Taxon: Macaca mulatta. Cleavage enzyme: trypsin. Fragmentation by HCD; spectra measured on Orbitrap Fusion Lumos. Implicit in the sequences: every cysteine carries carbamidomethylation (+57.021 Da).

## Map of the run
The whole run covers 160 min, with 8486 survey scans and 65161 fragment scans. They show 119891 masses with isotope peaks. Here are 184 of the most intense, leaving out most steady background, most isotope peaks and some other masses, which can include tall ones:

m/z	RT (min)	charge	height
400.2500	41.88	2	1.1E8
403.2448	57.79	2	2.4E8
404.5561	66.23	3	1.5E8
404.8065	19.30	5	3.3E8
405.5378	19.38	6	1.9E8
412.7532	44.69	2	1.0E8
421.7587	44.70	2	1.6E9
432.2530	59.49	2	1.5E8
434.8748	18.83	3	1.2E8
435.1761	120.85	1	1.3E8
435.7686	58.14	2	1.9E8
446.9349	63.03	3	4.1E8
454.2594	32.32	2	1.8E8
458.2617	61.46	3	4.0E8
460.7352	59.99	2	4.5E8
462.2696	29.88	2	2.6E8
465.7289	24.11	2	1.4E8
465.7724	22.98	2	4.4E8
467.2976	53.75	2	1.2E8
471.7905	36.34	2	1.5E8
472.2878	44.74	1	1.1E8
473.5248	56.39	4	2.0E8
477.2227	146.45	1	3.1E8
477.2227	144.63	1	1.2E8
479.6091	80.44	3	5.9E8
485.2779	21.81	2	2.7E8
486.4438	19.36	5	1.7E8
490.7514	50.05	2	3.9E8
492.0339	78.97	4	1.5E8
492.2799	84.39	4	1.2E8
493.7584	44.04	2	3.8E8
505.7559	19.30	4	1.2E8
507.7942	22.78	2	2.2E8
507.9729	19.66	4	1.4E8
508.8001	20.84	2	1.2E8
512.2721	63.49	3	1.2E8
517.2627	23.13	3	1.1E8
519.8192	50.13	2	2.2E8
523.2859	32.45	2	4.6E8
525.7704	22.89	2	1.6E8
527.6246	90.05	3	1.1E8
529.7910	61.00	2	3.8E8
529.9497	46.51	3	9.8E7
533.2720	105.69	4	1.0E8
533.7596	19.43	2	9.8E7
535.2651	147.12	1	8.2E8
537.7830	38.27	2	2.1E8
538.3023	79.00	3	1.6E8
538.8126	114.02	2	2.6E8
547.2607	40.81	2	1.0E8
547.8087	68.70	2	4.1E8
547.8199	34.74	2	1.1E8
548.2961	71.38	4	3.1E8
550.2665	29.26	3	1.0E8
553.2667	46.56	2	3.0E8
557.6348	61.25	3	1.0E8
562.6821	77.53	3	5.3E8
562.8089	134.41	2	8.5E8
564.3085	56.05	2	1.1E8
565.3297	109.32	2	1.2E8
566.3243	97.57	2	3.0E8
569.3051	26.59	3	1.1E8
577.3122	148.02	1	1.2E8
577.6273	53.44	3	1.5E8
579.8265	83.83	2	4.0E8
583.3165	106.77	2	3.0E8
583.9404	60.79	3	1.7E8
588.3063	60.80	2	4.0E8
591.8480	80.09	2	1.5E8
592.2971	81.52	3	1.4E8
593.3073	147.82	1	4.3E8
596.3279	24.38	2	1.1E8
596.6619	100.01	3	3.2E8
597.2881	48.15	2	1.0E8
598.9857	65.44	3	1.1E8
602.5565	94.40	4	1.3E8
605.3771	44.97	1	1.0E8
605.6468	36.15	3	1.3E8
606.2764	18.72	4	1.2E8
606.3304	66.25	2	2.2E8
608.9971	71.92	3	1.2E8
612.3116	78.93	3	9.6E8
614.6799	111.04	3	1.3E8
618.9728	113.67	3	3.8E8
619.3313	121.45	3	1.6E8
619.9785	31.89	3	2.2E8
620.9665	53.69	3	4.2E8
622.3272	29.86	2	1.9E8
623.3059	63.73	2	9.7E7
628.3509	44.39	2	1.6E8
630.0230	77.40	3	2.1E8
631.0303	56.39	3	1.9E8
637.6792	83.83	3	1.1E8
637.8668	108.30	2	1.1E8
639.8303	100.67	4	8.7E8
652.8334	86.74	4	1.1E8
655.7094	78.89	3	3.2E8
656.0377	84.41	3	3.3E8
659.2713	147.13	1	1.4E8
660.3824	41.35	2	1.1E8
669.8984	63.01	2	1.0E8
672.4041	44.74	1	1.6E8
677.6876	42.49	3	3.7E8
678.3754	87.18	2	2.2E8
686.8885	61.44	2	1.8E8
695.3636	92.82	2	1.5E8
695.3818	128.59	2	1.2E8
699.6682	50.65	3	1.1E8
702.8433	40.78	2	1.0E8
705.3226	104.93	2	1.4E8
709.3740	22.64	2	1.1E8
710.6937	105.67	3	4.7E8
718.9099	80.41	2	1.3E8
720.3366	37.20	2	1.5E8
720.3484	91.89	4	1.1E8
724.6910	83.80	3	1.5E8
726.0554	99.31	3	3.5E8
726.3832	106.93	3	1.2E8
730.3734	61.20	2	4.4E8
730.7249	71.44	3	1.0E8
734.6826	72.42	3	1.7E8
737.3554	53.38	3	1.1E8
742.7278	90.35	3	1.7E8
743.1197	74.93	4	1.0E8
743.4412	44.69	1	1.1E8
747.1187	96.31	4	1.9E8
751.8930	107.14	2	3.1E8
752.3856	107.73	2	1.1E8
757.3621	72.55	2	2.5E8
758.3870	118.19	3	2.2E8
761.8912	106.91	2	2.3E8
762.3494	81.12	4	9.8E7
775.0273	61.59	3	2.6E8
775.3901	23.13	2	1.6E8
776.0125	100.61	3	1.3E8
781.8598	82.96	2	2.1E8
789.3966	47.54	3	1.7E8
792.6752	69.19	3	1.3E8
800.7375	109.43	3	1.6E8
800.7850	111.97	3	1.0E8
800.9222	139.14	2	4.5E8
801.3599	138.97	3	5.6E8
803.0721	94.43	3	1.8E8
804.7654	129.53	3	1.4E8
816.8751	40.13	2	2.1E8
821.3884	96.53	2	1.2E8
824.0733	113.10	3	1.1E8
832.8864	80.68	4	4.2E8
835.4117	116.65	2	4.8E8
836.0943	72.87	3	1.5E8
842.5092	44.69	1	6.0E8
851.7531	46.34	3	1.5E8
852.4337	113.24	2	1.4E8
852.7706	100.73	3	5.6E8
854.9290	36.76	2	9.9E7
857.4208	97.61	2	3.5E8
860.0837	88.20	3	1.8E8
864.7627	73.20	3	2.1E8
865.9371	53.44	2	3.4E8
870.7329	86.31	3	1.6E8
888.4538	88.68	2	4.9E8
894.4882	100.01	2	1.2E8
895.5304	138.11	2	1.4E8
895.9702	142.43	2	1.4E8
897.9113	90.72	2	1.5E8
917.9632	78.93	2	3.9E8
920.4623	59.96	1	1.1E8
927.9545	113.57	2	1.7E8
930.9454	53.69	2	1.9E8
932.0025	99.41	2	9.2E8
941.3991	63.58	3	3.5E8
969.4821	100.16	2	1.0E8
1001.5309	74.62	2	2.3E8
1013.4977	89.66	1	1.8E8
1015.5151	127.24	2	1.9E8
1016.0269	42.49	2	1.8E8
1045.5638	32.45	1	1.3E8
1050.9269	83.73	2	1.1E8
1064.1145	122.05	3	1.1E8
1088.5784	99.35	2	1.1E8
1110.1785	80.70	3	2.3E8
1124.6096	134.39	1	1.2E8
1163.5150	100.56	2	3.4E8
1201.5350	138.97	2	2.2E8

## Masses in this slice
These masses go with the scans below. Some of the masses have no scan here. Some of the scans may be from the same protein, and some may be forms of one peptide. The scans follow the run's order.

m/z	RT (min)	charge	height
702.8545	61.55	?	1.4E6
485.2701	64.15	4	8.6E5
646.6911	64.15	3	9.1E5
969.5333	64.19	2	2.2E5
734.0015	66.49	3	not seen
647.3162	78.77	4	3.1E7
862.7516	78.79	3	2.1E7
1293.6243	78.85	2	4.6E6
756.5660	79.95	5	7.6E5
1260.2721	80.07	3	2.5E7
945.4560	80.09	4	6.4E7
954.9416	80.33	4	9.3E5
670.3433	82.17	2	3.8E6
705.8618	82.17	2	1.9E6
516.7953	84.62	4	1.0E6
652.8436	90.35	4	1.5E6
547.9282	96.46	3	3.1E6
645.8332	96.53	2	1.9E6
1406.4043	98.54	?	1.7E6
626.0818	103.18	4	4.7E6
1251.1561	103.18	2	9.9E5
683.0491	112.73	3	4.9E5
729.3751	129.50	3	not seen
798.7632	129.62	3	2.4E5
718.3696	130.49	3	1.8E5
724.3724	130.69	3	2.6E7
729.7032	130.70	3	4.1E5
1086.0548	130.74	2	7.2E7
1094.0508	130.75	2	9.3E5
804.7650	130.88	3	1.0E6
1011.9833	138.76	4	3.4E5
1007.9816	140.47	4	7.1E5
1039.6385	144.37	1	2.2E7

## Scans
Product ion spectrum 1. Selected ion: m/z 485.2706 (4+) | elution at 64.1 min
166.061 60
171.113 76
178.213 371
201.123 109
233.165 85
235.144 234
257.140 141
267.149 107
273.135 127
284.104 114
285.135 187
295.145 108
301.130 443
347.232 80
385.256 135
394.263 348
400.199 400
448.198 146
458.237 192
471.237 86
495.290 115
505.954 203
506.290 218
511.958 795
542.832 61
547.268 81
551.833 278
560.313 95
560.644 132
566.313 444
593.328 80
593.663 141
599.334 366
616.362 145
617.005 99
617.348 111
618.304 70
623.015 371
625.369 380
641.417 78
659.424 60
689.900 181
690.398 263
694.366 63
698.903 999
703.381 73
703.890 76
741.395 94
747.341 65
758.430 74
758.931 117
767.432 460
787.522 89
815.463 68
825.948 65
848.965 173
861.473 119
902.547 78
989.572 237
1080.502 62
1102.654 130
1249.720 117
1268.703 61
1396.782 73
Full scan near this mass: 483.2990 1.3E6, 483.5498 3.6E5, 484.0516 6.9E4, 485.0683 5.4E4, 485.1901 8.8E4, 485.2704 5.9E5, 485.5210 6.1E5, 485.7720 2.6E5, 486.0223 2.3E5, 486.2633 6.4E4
Top candidate: AAVYHFFISDGVRKSLK [0.99]
Source protein: Complement C3 (C3, H9EXI6)
Peak labels: 171.113 AV internal, 201.123 IS internal, 257.140 HF-CO internal, 267.149 FF-CO internal, 273.135 YH-CO internal, 285.135 HF internal, 295.145 FF internal, 301.130 YH internal, 347.232 y3, 385.256 y7-H2O++, 394.263 y7++, 400.199 VYH internal, 448.198 YHF internal, 471.237 AVYH internal, 495.290 y9++, 511.958 y13+++, 542.832 y10-H2O++, 547.268 VYHF internal, 551.833 y10++, 566.313 y14+++, 599.334 y15+++, 616.362 y11-H2O++, 623.015 y16+++, 625.369 y11++, 689.900 y12-H2O++, 690.398 y12-NH3++, 698.903 y12++, 758.430 y13-H2O++, 758.931 y13-H2O++ isotope, 767.432 y13++, 787.522 y7, 848.965 y14++, 902.547 y8, 989.572 y9, 1102.654 y10, 1249.720 y11, 1396.782 y12

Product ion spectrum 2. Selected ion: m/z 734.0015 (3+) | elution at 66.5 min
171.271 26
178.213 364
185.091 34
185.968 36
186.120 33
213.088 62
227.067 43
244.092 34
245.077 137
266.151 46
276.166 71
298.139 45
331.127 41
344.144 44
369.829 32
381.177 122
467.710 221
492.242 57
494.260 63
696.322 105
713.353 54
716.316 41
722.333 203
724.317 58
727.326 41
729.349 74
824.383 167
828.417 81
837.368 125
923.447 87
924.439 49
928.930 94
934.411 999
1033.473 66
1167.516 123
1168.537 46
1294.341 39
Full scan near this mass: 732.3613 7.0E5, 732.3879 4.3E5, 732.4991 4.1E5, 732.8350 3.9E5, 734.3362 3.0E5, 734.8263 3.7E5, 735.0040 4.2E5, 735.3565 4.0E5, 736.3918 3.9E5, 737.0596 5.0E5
Top candidate: EDVPPADLSDQVPDTESETR [0.99]
Source protein: Complement C3 (C3, H9EXI6)
Peak labels: 185.091 PD-CO internal, 213.088 PD internal, 227.067 b2-H2O, 244.092 DQ internal, 245.077 b2, 266.151 PPA internal, 276.166 y2, 331.127 SDQ internal, 344.144 b3, 381.177 PPAD internal, 467.710 y8++, 492.242 y4, 494.260 PPADL internal, 696.322 a7, 722.333 y6, 724.317 b7, 837.368 y7, 924.439 b9, 928.930 y17++, 934.411 y8, 1033.473 y9, 1167.516 b11

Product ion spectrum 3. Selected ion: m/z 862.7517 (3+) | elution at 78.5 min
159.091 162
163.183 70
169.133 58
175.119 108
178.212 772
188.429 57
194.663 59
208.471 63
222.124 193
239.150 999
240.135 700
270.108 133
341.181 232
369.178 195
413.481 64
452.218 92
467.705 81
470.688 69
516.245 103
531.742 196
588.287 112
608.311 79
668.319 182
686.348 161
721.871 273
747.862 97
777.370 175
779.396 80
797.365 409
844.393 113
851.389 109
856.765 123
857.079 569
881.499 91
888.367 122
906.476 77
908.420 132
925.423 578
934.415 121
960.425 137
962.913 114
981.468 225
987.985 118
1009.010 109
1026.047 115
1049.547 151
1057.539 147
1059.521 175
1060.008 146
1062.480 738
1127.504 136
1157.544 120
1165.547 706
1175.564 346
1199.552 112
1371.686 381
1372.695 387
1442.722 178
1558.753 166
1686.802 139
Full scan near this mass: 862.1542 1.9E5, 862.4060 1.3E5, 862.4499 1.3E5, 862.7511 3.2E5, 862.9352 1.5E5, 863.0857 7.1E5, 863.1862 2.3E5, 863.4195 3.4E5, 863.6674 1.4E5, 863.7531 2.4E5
Top candidate: QKPDGVFQEDAPVIHQEMTGGFR [0.99]
Source protein: Complement C3 (C3, H9EXI6)
Peak labels: 175.119 y1, 239.150 b2-H2O, 240.135 b2-NH3, 270.108 PDG internal, 341.181 KPD internal, 369.178 PDGV internal, 452.218 b4-NH3, 516.245 PDGVF internal, 531.742 y9++, 588.287 y10++, 608.311 b6-NH3, 668.319 y6, 686.348 y12++, 721.871 y13++, 777.370 y21+++, 797.365 y7, 857.079 p-NH3+++, 925.423 y8, 981.468 y17++, 1059.521 y19++, 1062.480 y9, 1127.504 b10-NH3, 1157.544 y10-H2O, 1165.547 y21++, 1175.564 y10, 1371.686 y12, 1372.695 y12 isotope, 1442.722 y13, 1686.802 y15

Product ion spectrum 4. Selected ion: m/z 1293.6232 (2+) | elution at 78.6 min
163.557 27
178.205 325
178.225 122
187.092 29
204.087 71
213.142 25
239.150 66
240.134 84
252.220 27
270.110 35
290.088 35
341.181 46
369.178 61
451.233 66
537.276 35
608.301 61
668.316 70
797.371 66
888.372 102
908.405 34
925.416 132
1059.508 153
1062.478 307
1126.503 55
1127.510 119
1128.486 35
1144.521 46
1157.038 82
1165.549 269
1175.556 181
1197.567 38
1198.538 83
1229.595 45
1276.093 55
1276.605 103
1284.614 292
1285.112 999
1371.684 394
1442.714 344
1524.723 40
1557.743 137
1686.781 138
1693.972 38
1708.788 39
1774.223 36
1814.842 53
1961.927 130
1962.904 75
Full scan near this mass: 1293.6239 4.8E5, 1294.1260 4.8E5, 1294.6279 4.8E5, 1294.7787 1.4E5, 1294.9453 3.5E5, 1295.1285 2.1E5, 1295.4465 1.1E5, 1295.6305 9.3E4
The same neutral mass as scan 3, in a different charge state and at about the same time. Shared peaks include scan 3's y8, y9, y10, y12, y13, y15, y19++ and y21++.
Top candidate: QKPDGVFQEDAPVIHQEMTGGFR [0.99]
Source protein: Complement C3 (C3, H9EXI6)
Peak labels: 239.150 b2-H2O, 240.134 b2-NH3, 270.110 PDG internal, 341.181 KPD internal, 369.178 PDGV internal, 451.233 b4-H2O, 537.276 y5, 608.301 b6-NH3, 668.316 y6, 797.371 y7, 925.416 y8, 1059.508 y19++, 1062.478 y9, 1126.503 b10-H2O, 1127.510 b10-NH3, 1144.521 b10, 1157.038 y21-NH3++, 1165.549 y21++, 1175.556 y10, 1197.567 b11-H2O, 1198.538 b11-NH3, 1229.595 y22++, 1284.614 p-H2O++, 1285.112 p-NH3++, 1371.684 y12, 1442.714 y13, 1557.743 y14, 1686.781 y15, 1814.842 y16, 1961.927 y17

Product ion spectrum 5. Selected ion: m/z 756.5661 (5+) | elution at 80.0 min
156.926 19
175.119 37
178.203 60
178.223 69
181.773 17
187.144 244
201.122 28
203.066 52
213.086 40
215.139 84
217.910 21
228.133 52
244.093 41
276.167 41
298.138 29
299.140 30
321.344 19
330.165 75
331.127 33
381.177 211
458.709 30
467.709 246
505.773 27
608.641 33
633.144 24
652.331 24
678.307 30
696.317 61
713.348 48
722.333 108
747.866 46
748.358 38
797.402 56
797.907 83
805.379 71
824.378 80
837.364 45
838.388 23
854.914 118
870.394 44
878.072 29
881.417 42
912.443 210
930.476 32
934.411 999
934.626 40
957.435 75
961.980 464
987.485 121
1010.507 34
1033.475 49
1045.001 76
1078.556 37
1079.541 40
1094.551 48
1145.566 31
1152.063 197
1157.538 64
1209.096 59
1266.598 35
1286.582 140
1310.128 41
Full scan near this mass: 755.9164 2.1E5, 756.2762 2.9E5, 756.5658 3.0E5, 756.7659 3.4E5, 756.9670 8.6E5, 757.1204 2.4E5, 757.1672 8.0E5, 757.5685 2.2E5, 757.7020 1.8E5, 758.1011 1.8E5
Compared with scan 2, the neutral mass is about 1578.81 Da heavier. The peaks in common include that scan's y2, y6, y7, y8, y8++ and y9.
Top candidate: TLDPERLGQEGVQREDVPPADLSDQVPDTESETR [0.90]
Source protein: Complement C3 (C3, H9EXI6)
Peak labels: 175.119 y1, 187.144 a2, 201.122 LS internal, 203.066 SD internal, 213.086 DP internal, 215.139 b2, 228.133 VQ internal, 244.093 DQ internal, 276.167 y2, 330.165 b3, 331.127 SDQ internal, 381.177 PPAD internal, 458.709 y8-H2O++, 467.709 y8++, 505.773 b9++, 608.641 b16+++, 722.333 y6, 837.364 y7, 912.443 b16++, 934.411 y8, 961.980 b17++, 1033.475 y9, 1094.551 b20++, 1152.063 b21++

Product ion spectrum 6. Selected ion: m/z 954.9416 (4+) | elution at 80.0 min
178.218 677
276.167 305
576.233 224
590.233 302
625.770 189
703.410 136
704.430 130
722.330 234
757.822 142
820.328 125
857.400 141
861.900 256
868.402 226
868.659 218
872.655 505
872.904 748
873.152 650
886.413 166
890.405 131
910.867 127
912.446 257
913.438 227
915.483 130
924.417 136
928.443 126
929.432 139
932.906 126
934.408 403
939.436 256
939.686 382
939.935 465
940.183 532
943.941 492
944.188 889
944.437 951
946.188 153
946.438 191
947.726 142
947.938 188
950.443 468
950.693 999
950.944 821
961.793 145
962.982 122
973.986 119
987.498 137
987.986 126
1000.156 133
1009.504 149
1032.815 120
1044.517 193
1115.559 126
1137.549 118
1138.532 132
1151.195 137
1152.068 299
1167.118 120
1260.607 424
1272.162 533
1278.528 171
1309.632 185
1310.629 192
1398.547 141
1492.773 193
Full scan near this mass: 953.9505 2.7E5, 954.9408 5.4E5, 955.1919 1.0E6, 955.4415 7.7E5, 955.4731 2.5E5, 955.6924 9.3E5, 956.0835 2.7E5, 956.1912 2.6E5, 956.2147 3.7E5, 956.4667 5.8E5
Top candidate: TLDPERLGQEGVQREDVPPADLSDQVPDTESETR with a calcium ion in place of two protons (+37.947 Da) (unlocalised) [0.40]
Source protein: Complement C3 (C3, H9EXI6), if the peptide is right
Peak labels: 276.167 y2, 722.330 y6, 757.822 y13++, 820.328 y7-NH3, 872.655 y31++++, 872.904 y31++++ isotope, 873.152 y31++++ 2nd isotope, 912.446 b16++, 934.408 y8, 950.443 p-H2O++++, 950.693 p-NH3++++, 950.944 p-NH3++++ isotope, 961.793 b26+++, 1152.068 b21++

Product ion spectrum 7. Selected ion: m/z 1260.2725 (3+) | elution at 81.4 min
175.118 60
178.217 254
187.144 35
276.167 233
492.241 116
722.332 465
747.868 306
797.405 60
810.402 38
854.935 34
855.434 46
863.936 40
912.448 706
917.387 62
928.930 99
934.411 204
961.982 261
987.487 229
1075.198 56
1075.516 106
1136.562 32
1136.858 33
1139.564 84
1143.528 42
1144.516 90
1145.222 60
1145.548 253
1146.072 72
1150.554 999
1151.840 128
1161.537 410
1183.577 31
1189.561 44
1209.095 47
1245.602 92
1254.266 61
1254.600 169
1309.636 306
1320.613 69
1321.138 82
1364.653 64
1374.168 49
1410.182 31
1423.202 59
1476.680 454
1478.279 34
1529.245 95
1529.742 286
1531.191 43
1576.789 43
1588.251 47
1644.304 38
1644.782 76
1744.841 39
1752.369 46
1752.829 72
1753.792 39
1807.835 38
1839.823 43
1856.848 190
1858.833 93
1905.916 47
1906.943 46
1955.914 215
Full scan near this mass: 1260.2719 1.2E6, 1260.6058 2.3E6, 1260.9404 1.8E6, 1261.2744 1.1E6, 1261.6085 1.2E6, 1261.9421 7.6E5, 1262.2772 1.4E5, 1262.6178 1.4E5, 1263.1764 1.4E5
The same neutral mass as scan 5, in a different charge state. The peaks in common include that scan's b16++, b17++, y1, y2, y6 and y8.
Top candidate: TLDPERLGQEGVQREDVPPADLSDQVPDTESETR [0.90]
Source protein: Complement C3 (C3, H9EXI6)
Peak labels: 175.118 y1, 187.144 a2, 276.167 y2, 492.241 y4, 722.332 y6, 854.935 b15++, 855.434 b15++ isotope, 912.448 b16++, 917.387 y8-NH3, 928.930 y17++, 934.411 y8, 961.982 b17++, 1139.564 b10, 1143.528 y10-H2O, 1144.516 y10-NH3, 1150.554 y31+++, 1161.537 y10, 1254.266 p-H2O+++, 1254.600 p-NH3+++, 1309.636 b24++, 1320.613 y24++, 1364.653 b25-H2O++, 1423.202 b26++, 1476.680 y13, 1529.245 b28++, 1529.742 b28++ isotope, 1839.823 y17-NH3, 1856.848 y17, 1905.916 b17-NH3, 1955.914 y18

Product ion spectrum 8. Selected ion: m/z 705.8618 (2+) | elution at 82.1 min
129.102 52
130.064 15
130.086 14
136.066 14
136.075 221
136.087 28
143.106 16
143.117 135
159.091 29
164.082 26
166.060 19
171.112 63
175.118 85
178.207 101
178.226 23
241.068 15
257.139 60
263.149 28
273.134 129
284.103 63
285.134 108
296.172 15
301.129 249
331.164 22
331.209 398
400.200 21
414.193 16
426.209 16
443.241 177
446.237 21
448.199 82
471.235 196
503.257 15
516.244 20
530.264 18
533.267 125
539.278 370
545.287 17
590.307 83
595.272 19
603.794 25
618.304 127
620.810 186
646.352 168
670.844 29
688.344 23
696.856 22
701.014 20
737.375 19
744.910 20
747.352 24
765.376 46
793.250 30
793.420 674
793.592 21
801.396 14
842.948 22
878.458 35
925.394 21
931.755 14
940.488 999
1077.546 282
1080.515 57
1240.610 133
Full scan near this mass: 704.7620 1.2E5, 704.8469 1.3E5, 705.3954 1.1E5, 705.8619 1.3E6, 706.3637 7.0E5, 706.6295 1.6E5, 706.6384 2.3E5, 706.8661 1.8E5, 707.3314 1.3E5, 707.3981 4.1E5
Top candidate: AVYHFFISDGVR [0.99]
Source protein: Complement C3 (C3, H9EXI6)
Peak labels: 136.075 imm Y, 143.117 a2, 171.112 b2, 175.118 y1, 257.139 HF-CO internal, 273.134 YH-CO internal, 285.134 HF internal, 301.129 YH internal, 331.209 y3, 400.200 VYH internal, 443.241 a4, 446.237 y4, 448.199 YHF internal, 471.235 b4, 516.244 y5-NH3, 533.267 y5, 539.278 y9++, 545.287 HFFI internal, 590.307 a5, 618.304 b5, 620.810 y10++, 646.352 y6, 696.856 p-H2O++, 737.375 a6, 765.376 b6, 793.420 y7, 878.458 b7, 940.488 y8, 1077.546 y9, 1080.515 b9, 1240.610 y10

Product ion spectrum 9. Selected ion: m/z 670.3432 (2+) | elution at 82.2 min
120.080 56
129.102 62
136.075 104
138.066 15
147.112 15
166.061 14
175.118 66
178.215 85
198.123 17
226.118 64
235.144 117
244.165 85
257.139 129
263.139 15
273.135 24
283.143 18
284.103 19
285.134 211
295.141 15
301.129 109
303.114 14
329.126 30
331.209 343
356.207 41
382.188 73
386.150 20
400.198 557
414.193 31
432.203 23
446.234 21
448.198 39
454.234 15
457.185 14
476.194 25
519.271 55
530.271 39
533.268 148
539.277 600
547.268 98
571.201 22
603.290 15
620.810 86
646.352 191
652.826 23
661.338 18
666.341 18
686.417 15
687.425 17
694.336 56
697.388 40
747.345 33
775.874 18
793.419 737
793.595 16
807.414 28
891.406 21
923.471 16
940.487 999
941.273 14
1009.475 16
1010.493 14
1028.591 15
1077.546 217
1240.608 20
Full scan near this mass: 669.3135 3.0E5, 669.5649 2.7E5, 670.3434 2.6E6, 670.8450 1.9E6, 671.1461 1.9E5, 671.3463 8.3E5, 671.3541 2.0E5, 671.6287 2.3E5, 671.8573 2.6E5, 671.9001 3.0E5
Relative to scan 8, this peptide measures about 71.04 Da lighter. The two peak together, so the shorter may have broken off the longer in the ion source. Shared peaks include scan 8's y5, y6, y7, y8, y9, y9++, y10 and y10++. Moved by the same mass: scan 8's b4 to 400.198 (b3 here), b5 to 547.268 (b4 here), b6 to 694.336 (b5 here), b7 to 807.414 (b6 here), b9 to 1009.475 (b8 here).
Top candidate: VYHFFISDGVR [0.99]
Source protein: Complement C3 (C3, H9EXI6)
Peak labels: 120.080 imm F, 136.075 imm Y, 175.118 y1, 235.144 a2, 257.139 HF-CO internal, 263.139 b2, 273.135 YH-CO internal, 285.134 HF internal, 301.129 YH internal, 331.209 y3, 382.188 b3-H2O, 400.198 b3, 432.203 HFF internal, 446.234 y4, 448.198 YHF internal, 519.271 a4, 530.271 y9-H2O++, 533.268 y5, 539.277 y9++, 547.268 b4, 620.810 y10++, 646.352 y6, 661.338 p-H2O++, 666.341 a5, 694.336 b5, 793.419 y7, 807.414 b6, 940.487 y8, 1009.475 b8, 1077.546 y9, 1240.608 y10

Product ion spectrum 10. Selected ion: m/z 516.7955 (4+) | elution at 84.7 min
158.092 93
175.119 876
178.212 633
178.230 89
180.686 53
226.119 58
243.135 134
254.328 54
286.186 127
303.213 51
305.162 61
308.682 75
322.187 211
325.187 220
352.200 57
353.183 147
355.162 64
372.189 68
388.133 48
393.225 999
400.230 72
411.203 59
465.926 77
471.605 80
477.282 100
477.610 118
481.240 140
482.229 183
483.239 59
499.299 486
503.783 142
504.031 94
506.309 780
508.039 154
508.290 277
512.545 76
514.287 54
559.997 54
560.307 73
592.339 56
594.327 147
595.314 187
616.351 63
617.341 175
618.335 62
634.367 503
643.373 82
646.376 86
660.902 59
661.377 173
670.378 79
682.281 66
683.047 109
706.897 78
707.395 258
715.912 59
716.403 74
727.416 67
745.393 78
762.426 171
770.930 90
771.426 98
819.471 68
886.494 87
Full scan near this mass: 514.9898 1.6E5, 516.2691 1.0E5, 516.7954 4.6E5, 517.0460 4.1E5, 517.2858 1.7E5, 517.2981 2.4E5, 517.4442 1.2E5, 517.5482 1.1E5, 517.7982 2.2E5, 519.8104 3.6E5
Top candidate: QGALELIKKGYTQQLAFR [0.90]
Source protein: Complement C3 (C3, H9EXI6)
Peak labels: 158.092 a2, 175.119 y1, 243.135 LE internal, 305.162 y2-NH3, 322.187 y2, 352.200 b4-H2O, 353.183 b4-NH3, 393.225 y3, 477.282 KKGY internal, 477.610 b13+++, 481.240 b5-H2O, 482.229 b5-NH3, 506.309 y4, 512.545 p-NH3++++, 594.327 b6-H2O, 595.314 b6-NH3, 617.341 y5-NH3, 634.367 y5, 661.377 y11-H2O++, 670.378 y11++, 706.897 b13-H2O++, 745.393 y6-NH3, 762.426 y6, 770.930 b14-H2O++, 771.426 b14-NH3++

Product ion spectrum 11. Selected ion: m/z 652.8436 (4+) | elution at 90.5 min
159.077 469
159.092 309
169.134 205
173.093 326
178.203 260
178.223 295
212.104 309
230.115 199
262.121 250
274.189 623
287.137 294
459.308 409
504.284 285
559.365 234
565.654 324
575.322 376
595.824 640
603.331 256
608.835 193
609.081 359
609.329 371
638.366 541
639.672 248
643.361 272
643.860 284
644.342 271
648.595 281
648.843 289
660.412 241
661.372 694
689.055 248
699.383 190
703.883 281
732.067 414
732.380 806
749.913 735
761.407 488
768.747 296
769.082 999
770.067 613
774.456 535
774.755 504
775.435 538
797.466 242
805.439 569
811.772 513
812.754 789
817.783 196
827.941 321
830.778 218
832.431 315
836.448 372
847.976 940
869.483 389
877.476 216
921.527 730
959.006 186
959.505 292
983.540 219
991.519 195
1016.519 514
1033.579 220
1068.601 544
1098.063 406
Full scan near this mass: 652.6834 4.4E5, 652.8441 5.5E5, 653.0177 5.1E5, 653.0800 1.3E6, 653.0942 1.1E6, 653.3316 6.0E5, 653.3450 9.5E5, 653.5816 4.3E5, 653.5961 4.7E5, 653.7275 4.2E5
Top candidate: TGQQEVEVKAAVYHFFISDGVRK [0.99]
Source protein: Complement C3 (C3, H9EXI6)
Peak labels: 159.077 b2, 287.137 b3, 459.308 y4, 603.331 y10++, 643.361 y6-H2O, 644.342 y6-NH3, 648.595 p-NH3++++, 648.843 p-NH3++++ isotope, 661.372 y6, 689.055 y18+++, 732.067 y19+++, 761.407 y13-NH3++, 774.456 y7, 774.755 y20+++, 805.439 y14++, 836.448 y22+++, 869.483 y15++, 921.527 y8, 983.540 y17++, 1068.601 y9
Probably mixed in: ATGALYDYVNKYHWEHTGLTLR, charge 4, m/z 652.83; its peaks: 173.093 b2, 230.115 b3, 559.365 y5, 660.412 y6, 797.466 y7

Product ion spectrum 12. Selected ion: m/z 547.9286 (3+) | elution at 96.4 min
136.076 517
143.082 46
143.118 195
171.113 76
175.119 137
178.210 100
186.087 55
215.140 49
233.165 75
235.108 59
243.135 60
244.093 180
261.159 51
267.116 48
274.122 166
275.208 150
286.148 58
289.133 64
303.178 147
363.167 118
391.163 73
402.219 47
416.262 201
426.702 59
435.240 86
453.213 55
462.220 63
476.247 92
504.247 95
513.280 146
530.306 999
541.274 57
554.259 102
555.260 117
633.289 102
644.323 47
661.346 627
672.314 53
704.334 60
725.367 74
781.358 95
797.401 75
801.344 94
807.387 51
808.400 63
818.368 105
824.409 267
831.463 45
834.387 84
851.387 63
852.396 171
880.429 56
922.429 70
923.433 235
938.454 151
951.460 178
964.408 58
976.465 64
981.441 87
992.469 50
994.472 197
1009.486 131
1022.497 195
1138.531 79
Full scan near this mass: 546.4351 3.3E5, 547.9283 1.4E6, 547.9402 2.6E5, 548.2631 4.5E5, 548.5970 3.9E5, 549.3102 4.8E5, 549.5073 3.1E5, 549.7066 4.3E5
Top candidate: AGDFLEANYMNLQR [0.99]
Source protein: Complement C3 (C3, H9EXI6)
Peak labels: 136.076 imm Y, 175.119 y1, 186.087 AN internal, 215.140 LE-CO internal, 233.165 FL-CO internal, 243.135 LE internal, 244.093 b3, 261.159 FL internal, 286.148 y2-NH3, 303.178 y2, 363.167 a4, 391.163 b4, 416.262 y3, 504.247 b5, 513.280 y4-NH3, 530.306 y4, 633.289 b6, 644.323 y5-NH3, 661.346 y5, 801.344 b8-NH3, 807.387 y6-NH3, 818.368 b8, 824.409 y6, 938.454 y7, 964.408 b9-NH3, 981.441 b9, 992.469 y8-NH3, 1009.486 y8, 1138.531 y9

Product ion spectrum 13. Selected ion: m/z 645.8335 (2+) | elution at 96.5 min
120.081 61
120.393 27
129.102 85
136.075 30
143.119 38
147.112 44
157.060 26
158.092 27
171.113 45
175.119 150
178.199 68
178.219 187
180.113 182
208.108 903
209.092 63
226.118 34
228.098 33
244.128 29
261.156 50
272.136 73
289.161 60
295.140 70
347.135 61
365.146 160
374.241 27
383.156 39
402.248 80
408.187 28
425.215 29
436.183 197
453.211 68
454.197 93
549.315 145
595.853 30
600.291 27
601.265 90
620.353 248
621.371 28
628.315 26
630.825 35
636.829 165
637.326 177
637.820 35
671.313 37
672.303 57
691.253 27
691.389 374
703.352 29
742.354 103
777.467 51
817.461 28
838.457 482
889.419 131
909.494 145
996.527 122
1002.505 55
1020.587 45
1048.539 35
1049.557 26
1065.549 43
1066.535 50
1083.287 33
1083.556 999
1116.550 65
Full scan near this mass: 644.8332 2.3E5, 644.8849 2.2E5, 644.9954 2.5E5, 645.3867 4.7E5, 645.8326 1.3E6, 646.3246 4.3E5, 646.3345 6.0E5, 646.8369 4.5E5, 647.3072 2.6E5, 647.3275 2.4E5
Top candidate: QPS(-h2o)SAFAAFLNR [0.70]
Source protein: Complement C3 (C3, H9EXI6), if the peptide is right
Peak labels: 120.081 imm F, 157.060 S(-h2o)S internal, 158.092 y1-NH3, 175.119 y1, 208.108 b2-H2O, 209.092 b2-NH3, 226.118 b2, 228.098 S(-h2o)SA internal, 272.136 y2-NH3, 289.161 y2, 295.140 b3, 365.146 b4-NH3, 402.248 y3, 425.215 a5, 436.183 b5-NH3, 453.211 b5, 549.315 y4, 620.353 y5, 636.829 p-H2O++, 637.326 p-NH3++, 671.313 b7, 691.389 y6, 742.354 b8, 838.457 y7, 889.419 b9, 909.494 y8, 996.527 y9, 1002.505 b10, 1065.549 y10, 1116.550 b11

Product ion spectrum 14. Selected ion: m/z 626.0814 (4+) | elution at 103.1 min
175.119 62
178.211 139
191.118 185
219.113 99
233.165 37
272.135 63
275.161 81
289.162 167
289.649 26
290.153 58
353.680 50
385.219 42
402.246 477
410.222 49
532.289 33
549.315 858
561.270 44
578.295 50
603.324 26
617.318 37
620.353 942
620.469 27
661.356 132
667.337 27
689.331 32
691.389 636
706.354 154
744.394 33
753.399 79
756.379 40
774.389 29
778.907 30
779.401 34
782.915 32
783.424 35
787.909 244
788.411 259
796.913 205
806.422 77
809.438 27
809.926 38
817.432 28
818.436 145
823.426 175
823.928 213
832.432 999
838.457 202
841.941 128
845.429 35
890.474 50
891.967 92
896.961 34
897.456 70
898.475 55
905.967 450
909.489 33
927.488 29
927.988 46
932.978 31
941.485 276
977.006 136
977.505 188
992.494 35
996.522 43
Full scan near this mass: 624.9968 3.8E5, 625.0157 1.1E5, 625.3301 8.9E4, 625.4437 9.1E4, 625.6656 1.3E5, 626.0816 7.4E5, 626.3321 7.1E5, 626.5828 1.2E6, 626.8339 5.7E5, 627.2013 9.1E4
Top candidate: KGYTQQLAFRQPSSAFAAFLNR [0.99]
Source protein: Complement C3 (C3, H9EXI6)
Peak labels: 175.119 y1, 191.118 AF-CO internal, 219.113 AF internal, 272.135 y2-NH3, 275.161 y4++, 289.162 y2, 289.649 b5++, 290.153 AFA internal, 353.680 b6++, 385.219 y3-NH3, 402.246 y3, 410.222 b7++, 532.289 y4-NH3, 549.315 y4, 561.270 b5-NH3, 578.295 b5, 603.324 y5-NH3, 620.353 y5, 661.356 b11++, 689.331 b6-NH3, 691.389 y6, 706.354 b6, 744.394 b13-H2O++, 753.399 b13++, 787.909 b14-H2O++, 788.411 b14-H2O++ isotope, 796.913 b14++, 806.422 y14++, 823.426 b15-H2O++, 823.928 b15-H2O++ isotope, 832.432 b15++, 838.457 y7, 841.941 y15++, 890.474 b8, 896.961 b16-H2O++, 897.456 b16-NH3++, 905.967 b16++, 909.489 y8, 932.978 b17-NH3++, 941.485 b17++, 977.006 b18++, 977.505 b18++ isotope, 996.522 y9

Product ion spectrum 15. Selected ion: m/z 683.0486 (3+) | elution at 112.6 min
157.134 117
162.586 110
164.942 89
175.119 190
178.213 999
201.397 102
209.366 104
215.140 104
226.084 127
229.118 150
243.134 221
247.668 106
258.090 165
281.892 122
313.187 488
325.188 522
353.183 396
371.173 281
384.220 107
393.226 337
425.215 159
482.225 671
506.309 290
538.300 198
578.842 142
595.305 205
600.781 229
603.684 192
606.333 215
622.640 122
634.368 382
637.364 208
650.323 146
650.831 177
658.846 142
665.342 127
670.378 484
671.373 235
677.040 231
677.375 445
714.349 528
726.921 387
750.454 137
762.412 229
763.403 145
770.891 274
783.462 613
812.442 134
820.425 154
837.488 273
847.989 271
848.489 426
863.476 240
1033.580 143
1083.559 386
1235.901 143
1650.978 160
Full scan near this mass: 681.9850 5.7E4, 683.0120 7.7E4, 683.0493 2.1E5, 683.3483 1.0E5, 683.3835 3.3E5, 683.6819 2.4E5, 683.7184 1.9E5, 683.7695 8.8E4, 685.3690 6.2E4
Against scan 10, this peptide measures about 17.03 Da lighter. Shared peaks include scan 10's y1, y3, y4, y5 and y11++.
Top candidate: (pyro)-QGALELIKKGYTQQLAFR [0.99]
Source protein: Complement C3 (C3, H9EXI6)
Peak labels: 175.119 y1, 215.140 LE-CO internal, 243.134 LE internal, 313.187 QLA internal, 325.188 a4, 353.183 b4, 393.226 y3, 482.225 b5, 506.309 y4, 595.305 b6, 606.333 y10++, 634.368 y5, 670.378 y11++, 677.040 p-H2O+++, 677.375 p-NH3+++, 726.921 y12++, 783.462 y13++, 847.989 y14++, 848.489 y14++ isotope, 863.476 y7, 1083.559 y9

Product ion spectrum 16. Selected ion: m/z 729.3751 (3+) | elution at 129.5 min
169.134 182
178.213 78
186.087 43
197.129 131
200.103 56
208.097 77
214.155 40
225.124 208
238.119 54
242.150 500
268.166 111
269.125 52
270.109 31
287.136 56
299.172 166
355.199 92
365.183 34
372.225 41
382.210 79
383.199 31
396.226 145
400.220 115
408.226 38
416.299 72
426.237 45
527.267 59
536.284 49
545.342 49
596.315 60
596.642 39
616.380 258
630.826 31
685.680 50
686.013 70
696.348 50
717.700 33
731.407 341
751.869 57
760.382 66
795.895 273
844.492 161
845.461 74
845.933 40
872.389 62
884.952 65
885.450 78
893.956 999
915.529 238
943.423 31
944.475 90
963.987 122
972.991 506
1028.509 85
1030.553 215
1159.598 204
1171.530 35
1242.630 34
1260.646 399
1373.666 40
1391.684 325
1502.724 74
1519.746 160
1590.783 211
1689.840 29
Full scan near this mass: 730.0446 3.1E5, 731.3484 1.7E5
Top candidate: LQGTPVAQMTEDAIDAERLK [0.99]
Source protein: Complement C3 (C3, H9EXI6)
Peak labels: 169.134 PV-CO internal, 186.087 QG internal, 197.129 PV internal, 200.103 AQ internal, 214.155 a2, 225.124 b2-NH3, 242.150 b2, 268.166 PVA internal, 269.125 QGT-H2O internal, 287.136 QGT internal, 299.172 b3, 355.199 GTPV internal, 372.225 a4, 382.210 b4-H2O, 396.226 PVAQ internal, 400.220 b4, 416.299 y3, 527.267 PVAQM internal, 545.342 y4, 616.380 y5, 630.826 y11++, 696.348 y12++, 731.407 y6, 751.869 y13-NH3++, 760.382 y13++, 795.895 y14++, 844.492 y7, 884.952 y16-H2O++, 885.450 y16-NH3++, 893.956 y16++, 915.529 y8, 944.475 y17++, 963.987 y18-H2O++, 972.991 y18++, 1028.509 y19-NH3++, 1030.553 y9, 1159.598 y10, 1242.630 y11-H2O, 1260.646 y11, 1373.666 y12-H2O, 1391.684 y12, 1502.724 y13-NH3, 1519.746 y13, 1590.783 y14, 1689.840 y15

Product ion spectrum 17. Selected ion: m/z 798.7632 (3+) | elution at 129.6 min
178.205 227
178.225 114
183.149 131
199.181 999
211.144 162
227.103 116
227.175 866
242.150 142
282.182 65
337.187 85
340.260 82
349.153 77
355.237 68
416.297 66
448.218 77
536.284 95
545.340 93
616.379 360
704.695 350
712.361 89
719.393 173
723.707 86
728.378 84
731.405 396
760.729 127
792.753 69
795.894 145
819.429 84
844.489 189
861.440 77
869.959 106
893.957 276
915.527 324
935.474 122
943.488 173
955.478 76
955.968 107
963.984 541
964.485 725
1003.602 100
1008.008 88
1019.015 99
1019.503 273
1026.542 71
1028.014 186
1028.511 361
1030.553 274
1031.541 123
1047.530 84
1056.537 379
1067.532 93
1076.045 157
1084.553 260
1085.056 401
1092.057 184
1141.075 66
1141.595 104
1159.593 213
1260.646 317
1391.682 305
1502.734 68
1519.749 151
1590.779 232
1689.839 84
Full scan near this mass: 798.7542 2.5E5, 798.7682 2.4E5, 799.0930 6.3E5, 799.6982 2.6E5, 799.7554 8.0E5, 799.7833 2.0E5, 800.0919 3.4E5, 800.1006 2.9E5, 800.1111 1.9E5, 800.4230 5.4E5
Compared with scan 16, this peptide measures about 208.16 Da heavier. Recurring here: that scan's y10, y11, y12, y13, y14, y14++, y15 and y16++.
Top candidate: ILLQGT(-h2o)PVAQMTEDAIDAERLK [0.90]
Source protein: Complement C3 (C3, H9EXI6)
Peak labels: 199.181 a2, 227.175 b2, 242.150 LQ internal, 337.187 GT(-h2o)PV internal, 340.260 b3, 355.237 LLQ internal, 416.297 y3, 545.340 y4, 616.379 y5, 731.405 y6, 792.753 p-H2O+++, 795.894 y14++, 844.489 y7, 893.957 y16++, 915.527 y8, 935.474 y17++, 955.478 y18-NH3++, 963.984 y18++, 964.485 y18++ isotope, 1003.602 b10, 1019.015 y19-H2O++, 1019.503 y19-NH3++, 1028.014 y19++, 1028.511 y19++ isotope, 1030.553 y9, 1076.045 y20-NH3++, 1084.553 y20++, 1085.056 y20++ isotope, 1141.595 y10-H2O, 1159.593 y10, 1260.646 y11, 1391.682 y12, 1519.749 y13, 1590.779 y14, 1689.839 y15

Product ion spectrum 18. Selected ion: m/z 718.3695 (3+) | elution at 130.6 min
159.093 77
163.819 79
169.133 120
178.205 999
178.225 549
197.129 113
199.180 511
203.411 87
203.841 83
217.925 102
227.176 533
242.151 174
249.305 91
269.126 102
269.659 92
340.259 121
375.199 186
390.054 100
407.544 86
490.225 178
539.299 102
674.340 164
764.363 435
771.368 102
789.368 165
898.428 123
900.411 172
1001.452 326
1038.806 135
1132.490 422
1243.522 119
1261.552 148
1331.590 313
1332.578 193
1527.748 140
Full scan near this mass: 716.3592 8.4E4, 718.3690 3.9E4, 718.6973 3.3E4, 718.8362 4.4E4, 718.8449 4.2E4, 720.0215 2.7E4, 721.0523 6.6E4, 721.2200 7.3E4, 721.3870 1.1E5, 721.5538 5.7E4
Top candidate: ILLQGTPVAQMTE(-h2o)DAIDAER [0.50]; or ILLQGTPVAQMTED(-h2o)AIDAER [0.25]; or ILLQGTPVAQMT(-h2o)EDAIDAER [0.15]
Source protein: Complement C3 (C3, H9EXI6)
Peak labels (best match): 169.133 PV-CO internal, 197.129 PV internal, 199.180 a2, 227.176 b2, 242.151 LQ internal, 340.259 b3, 375.199 y3, 490.225 y4, 674.340 y6, 764.363 y14++, 771.368 y7-H2O, 789.368 y7, 898.428 y17-H2O++, 900.411 y8, 1001.452 y9, 1132.490 y10, 1243.522 y11-NH3, 1331.590 y12

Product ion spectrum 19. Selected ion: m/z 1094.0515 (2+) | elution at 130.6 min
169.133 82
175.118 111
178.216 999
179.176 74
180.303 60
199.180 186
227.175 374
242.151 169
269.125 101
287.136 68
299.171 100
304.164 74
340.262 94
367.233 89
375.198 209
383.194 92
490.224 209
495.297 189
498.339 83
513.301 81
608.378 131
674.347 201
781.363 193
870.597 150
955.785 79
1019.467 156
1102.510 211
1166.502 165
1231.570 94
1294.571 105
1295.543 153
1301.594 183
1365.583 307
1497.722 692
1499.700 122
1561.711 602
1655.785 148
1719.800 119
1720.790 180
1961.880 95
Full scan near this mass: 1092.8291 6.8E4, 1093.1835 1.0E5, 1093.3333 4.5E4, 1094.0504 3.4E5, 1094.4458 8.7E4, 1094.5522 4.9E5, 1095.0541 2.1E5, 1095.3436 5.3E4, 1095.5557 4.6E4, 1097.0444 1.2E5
Top candidate: ILLQGTPVAQM(ox)TEDAIDAER [0.99]
Source protein: Complement C3 (C3, H9EXI6)
Peak labels: 175.118 y1, 199.180 a2, 227.175 b2, 242.151 LQ internal, 287.136 y2-NH3, 299.171 LQG internal, 304.164 y2, 340.262 b3, 375.198 y3, 490.224 y4, 608.378 b6-H2O, 674.347 y6, 781.363 y14++, 1019.467 y9, 1166.502 y10, 1294.571 y11, 1301.594 y12-CH4SO, 1365.583 y12, 1497.722 y14-CH4SO, 1561.711 y14, 1655.785 y16-CH4SO, 1719.800 y16, 1720.790 y16 isotope

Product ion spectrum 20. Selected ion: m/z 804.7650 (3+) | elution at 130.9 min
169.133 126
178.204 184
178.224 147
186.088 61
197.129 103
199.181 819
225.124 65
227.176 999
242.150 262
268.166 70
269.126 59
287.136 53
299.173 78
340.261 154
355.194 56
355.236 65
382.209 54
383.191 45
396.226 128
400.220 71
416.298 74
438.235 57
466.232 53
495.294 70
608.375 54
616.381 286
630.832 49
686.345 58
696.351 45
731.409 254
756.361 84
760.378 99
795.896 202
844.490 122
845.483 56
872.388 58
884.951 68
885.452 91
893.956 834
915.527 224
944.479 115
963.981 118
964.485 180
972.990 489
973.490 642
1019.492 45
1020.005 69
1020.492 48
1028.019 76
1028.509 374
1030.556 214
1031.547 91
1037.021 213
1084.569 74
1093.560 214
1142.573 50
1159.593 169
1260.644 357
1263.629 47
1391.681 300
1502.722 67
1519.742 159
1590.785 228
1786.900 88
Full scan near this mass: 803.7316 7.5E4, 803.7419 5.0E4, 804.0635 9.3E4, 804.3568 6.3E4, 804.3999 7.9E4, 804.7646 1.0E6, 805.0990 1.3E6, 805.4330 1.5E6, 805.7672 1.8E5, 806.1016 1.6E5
Compared with scan 17, this peptide measures about 18.01 Da heavier. Recurring here: that scan's y9, y10, y11, y12, y13, y14, y14++ and y16++. Moved by the same mass, divided by the ion's charge: that scan's y17++ to 944.479, y18++ to 972.990, y19++ to 1037.021, y20++ to 1093.560.
Top candidate: ILLQGTPVAQMTEDAIDAERLK [0.99]
Source protein: Complement C3 (C3, H9EXI6)
Peak labels: 169.133 PV-CO internal, 186.088 QG internal, 197.129 PV internal, 199.181 a2, 227.176 b2, 242.150 LQ internal, 268.166 PVA internal, 269.126 QGT-H2O internal, 287.136 QGT internal, 299.173 LQG internal, 340.261 b3, 355.236 LLQ internal, 396.226 PVAQ internal, 400.220 LQGT internal, 416.298 y3, 608.375 b6-H2O, 616.381 y5, 630.832 y11++, 696.351 y12++, 731.409 y6, 760.378 y13++, 795.896 y14++, 844.490 y7, 884.951 y16-H2O++, 885.452 y16-H2O++ isotope, 893.956 y16++, 915.527 y8, 944.479 y17++, 963.981 y18-H2O++, 964.485 y18-NH3++, 972.990 y18++, 973.490 y18++ isotope, 1028.019 y19-H2O++, 1028.509 y19-NH3++, 1030.556 y9, 1037.021 y19++, 1093.560 y20++, 1142.573 y10-NH3, 1159.593 y10, 1260.644 y11, 1391.681 y12, 1502.722 y13-NH3, 1519.742 y13, 1590.785 y14, 1786.900 y16

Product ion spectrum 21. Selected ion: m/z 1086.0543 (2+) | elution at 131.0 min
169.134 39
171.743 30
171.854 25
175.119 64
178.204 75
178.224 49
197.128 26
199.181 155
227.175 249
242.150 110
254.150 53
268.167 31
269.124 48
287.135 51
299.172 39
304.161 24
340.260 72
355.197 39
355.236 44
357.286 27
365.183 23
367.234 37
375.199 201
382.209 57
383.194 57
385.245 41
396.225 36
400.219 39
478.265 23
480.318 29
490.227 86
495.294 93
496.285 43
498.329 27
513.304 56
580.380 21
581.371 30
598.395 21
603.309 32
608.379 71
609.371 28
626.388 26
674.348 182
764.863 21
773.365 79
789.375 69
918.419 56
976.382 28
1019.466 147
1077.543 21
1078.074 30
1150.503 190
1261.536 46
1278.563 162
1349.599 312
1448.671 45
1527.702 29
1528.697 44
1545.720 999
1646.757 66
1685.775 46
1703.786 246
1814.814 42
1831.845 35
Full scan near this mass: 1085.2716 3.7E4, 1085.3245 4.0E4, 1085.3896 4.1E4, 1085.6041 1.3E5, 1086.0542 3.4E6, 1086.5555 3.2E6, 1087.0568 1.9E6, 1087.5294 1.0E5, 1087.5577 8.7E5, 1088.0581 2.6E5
Against scan 19, the neutral mass is about 15.99 Da lighter. Recurring here: scan 19's b2, b3, y1, y2, y3, y4, y6 and y9. Moved by the same mass, divided by the ion's charge: that scan's y10 to 1150.503, y11 to 1278.563, y12 to 1349.599, y14 to 1545.720, y14++ to 773.365.
Top candidate: ILLQGTPVAQMTEDAIDAER [0.99]
Source protein: Complement C3 (C3, H9EXI6)
Peak labels: 169.134 PV-CO internal, 175.119 y1, 197.128 PV internal, 199.181 a2, 227.175 b2, 242.150 LQ internal, 268.167 PVA internal, 287.135 y2-NH3, 299.172 LQG internal, 304.161 y2, 340.260 b3, 355.197 GTPV internal, 355.236 LLQ internal, 375.199 y3, 396.225 PVAQ internal, 400.219 LQGT internal, 490.227 y4, 598.395 a6, 603.309 y5, 608.379 b6-H2O, 626.388 b6, 674.348 y6, 773.365 y14++, 789.375 y7, 918.419 y8, 1019.466 y9, 1077.543 p-NH3++, 1150.503 y10, 1261.536 y11-NH3, 1278.563 y11, 1349.599 y12, 1448.671 y13, 1527.702 y14-H2O, 1528.697 y14-NH3, 1545.720 y14, 1646.757 y15, 1685.775 y16-H2O, 1703.786 y16, 1814.814 y17-NH3, 1831.845 y17

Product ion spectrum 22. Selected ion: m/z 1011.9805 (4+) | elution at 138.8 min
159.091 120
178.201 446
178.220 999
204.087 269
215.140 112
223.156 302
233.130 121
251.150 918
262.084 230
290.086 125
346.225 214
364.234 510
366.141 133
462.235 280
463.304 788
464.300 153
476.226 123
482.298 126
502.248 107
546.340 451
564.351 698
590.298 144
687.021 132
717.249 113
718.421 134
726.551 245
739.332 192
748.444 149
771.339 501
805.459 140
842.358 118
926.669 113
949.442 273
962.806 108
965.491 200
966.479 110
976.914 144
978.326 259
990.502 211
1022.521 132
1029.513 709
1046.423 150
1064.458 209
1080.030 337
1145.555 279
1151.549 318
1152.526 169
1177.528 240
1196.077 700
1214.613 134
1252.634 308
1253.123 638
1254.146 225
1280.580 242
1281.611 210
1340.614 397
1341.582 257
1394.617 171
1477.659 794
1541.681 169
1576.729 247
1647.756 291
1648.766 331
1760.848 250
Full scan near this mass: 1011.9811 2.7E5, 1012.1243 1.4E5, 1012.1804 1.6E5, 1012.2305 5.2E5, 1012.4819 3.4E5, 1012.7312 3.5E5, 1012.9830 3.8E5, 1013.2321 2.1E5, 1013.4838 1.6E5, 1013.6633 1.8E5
Top candidate: HLIVTPSGCGEQN(deam)M(ox)ITMTPTVIAVHYLDETEQWEK [0.45]; or HLIVTPSGCGEQ(deam)NM(ox)ITMTPTVIAVHYLDETEQWEK [0.45]
Source protein: Complement C3 (C3, H9EXI6)
Peak labels (best match): 159.091 imm W, 215.140 IT internal, 223.156 a2, 251.150 b2, 346.225 b3-H2O, 364.234 b3, 462.235 y3, 463.304 b4, 482.298 PTVIA internal, 546.340 b5-H2O, 564.351 b5, 590.298 y4, 739.332 y11++, 748.444 b7, 771.339 b14++, 805.459 b8, 949.442 y7, 965.491 b9, 1022.521 b10, 1029.513 y17++, 1046.423 y8-H2O, 1064.458 y8, 1080.030 y18++, 1145.555 y19++, 1151.549 b11, 1152.526 b31+++, 1177.528 y9, 1196.077 y20++, 1252.634 y21++, 1340.614 y10, 1394.617 b13, 1477.659 y11, 1541.681 b14, 1576.729 y12, 1647.756 y13, 1648.766 y13 isotope, 1760.848 y14

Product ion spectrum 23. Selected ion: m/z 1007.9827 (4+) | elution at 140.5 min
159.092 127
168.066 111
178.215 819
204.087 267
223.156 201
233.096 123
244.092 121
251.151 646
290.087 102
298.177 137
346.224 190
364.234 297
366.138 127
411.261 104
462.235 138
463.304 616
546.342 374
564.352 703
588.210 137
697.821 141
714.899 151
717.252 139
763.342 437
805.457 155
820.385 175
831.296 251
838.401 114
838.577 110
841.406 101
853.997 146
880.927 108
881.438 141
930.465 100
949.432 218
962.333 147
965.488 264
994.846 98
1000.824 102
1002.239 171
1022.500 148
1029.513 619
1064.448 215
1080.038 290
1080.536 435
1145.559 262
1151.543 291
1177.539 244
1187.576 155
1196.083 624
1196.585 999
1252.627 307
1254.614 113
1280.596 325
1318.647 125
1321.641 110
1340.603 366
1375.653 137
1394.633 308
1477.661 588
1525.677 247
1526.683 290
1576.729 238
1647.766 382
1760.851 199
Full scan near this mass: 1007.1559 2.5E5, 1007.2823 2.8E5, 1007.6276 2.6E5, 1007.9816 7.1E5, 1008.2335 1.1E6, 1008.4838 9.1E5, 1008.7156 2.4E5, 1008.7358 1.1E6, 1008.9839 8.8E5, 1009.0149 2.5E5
Top candidate: HLIVTPSGCGEQ(deam)NMITMTPTVIAVHYLDETEQWEK [0.45]; or HLIVTPSGCGEQN(deam)MITMTPTVIAVHYLDETEQWEK [0.45]
Source protein: Complement C3 (C3, H9EXI6)
Peak labels (best match): 159.092 imm W, 223.156 a2, 233.096 TM internal, 244.092 Q(deam)N internal, 251.151 b2, 298.177 VTP internal, 346.224 b3-H2O, 364.234 b3, 411.261 IVTP internal, 462.235 y3, 463.304 b4, 546.342 b5-H2O, 564.352 b5, 588.210 PSGCGE internal, 697.821 b13++, 763.342 b14++, 805.457 b8, 820.385 y6, 880.927 y14++, 930.465 y15++, 949.432 y7, 965.488 b9, 1029.513 y17++, 1064.448 y8, 1080.038 y18++, 1080.536 y18++ isotope, 1145.559 y19++, 1151.543 b11, 1177.539 y9, 1187.576 y20-NH3++, 1196.083 y20++, 1196.585 y20++ isotope, 1252.627 y21++, 1280.596 b12, 1340.603 y10, 1394.633 b13, 1477.661 y11, 1525.677 b14, 1526.683 b14 isotope, 1576.729 y12, 1647.766 y13, 1760.851 y14

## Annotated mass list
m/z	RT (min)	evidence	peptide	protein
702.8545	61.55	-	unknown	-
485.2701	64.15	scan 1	AAVYHFFISDGVRKSLK	Complement C3 (H9EXI6)
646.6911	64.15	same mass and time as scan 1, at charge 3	AAVYHFFISDGVRKSLK	Complement C3 (H9EXI6)
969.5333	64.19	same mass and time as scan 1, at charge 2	AAVYHFFISDGVRKSLK	Complement C3 (H9EXI6)
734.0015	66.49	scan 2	EDVPPADLSDQVPDTESETR	Complement C3 (H9EXI6)
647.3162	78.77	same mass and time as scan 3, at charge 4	QKPDGVFQEDAPVIHQEMTGGFR	Complement C3 (H9EXI6)
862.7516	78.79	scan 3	QKPDGVFQEDAPVIHQEMTGGFR	Complement C3 (H9EXI6)
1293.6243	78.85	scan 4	QKPDGVFQEDAPVIHQEMTGGFR	Complement C3 (H9EXI6)
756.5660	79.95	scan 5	TLDPERLGQEGVQREDVPPADLSDQVPDTESETR	Complement C3 (H9EXI6)
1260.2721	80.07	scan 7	TLDPERLGQEGVQREDVPPADLSDQVPDTESETR	Complement C3 (H9EXI6)
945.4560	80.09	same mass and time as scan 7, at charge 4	TLDPERLGQEGVQREDVPPADLSDQVPDTESETR	Complement C3 (H9EXI6)
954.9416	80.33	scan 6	TLDPERLGQEGVQREDVPPADLSDQVPDTESETR, carrying a calcium ion in place of two protons (+37.947 Da) at an undetermined site (only a guess)	Complement C3 (H9EXI6), if the peptide is right
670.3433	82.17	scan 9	VYHFFISDGVR	Complement C3 (H9EXI6)
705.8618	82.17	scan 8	AVYHFFISDGVR	Complement C3 (H9EXI6)
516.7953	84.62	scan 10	QGALELIKKGYTQQLAFR	Complement C3 (H9EXI6)
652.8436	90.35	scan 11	TGQQEVEVKAAVYHFFISDGVRK	Complement C3 (H9EXI6)
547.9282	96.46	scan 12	AGDFLEANYMNLQR	Complement C3 (H9EXI6)
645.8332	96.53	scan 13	QPS(-h2o)SAFAAFLNR (uncertain)	Complement C3 (H9EXI6), if the peptide is right
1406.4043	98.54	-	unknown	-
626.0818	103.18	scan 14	KGYTQQLAFRQPSSAFAAFLNR	Complement C3 (H9EXI6)
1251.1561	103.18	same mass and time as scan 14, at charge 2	KGYTQQLAFRQPSSAFAAFLNR	Complement C3 (H9EXI6)
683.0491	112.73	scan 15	(pyro)-QGALELIKKGYTQQLAFR	Complement C3 (H9EXI6)
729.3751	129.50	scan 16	LQGTPVAQMTEDAIDAERLK	Complement C3 (H9EXI6)
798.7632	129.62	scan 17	ILLQGT(-h2o)PVAQMTEDAIDAERLK	Complement C3 (H9EXI6)
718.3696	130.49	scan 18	ILLQGTPVAQMTE(-h2o)DAIDAER (site uncertain)	Complement C3 (H9EXI6)
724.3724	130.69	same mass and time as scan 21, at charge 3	ILLQGTPVAQMTEDAIDAER	Complement C3 (H9EXI6)
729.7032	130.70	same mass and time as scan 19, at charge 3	ILLQGTPVAQM(ox)TEDAIDAER	Complement C3 (H9EXI6)
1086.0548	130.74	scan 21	ILLQGTPVAQMTEDAIDAER	Complement C3 (H9EXI6)
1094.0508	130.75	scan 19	ILLQGTPVAQM(ox)TEDAIDAER	Complement C3 (H9EXI6)
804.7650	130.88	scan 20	ILLQGTPVAQMTEDAIDAERLK	Complement C3 (H9EXI6)
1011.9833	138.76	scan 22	HLIVTPSGCGEQN(deam)M(ox)ITMTPTVIAVHYLDETEQWEK (uncertain)	Complement C3 (H9EXI6)
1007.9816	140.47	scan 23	HLIVTPSGCGEQ(deam)NMITMTPTVIAVHYLDETEQWEK (uncertain)	Complement C3 (H9EXI6)
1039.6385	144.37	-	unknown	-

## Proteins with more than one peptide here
- Scans 1, 2, 3, 4, 5, 7, 8, 9, 10, 11, 12, 14, 15, 16, 17, 18, 19, 20, 21, 22 and 23: 14 peptides of Complement C3 (C3, H9EXI6). These scans cover residues 905-930, 946-1036, 1043-1072, 1112-1134 and 1172-1185 of its 1663 residues. Scans 6 and 13 may belong here too.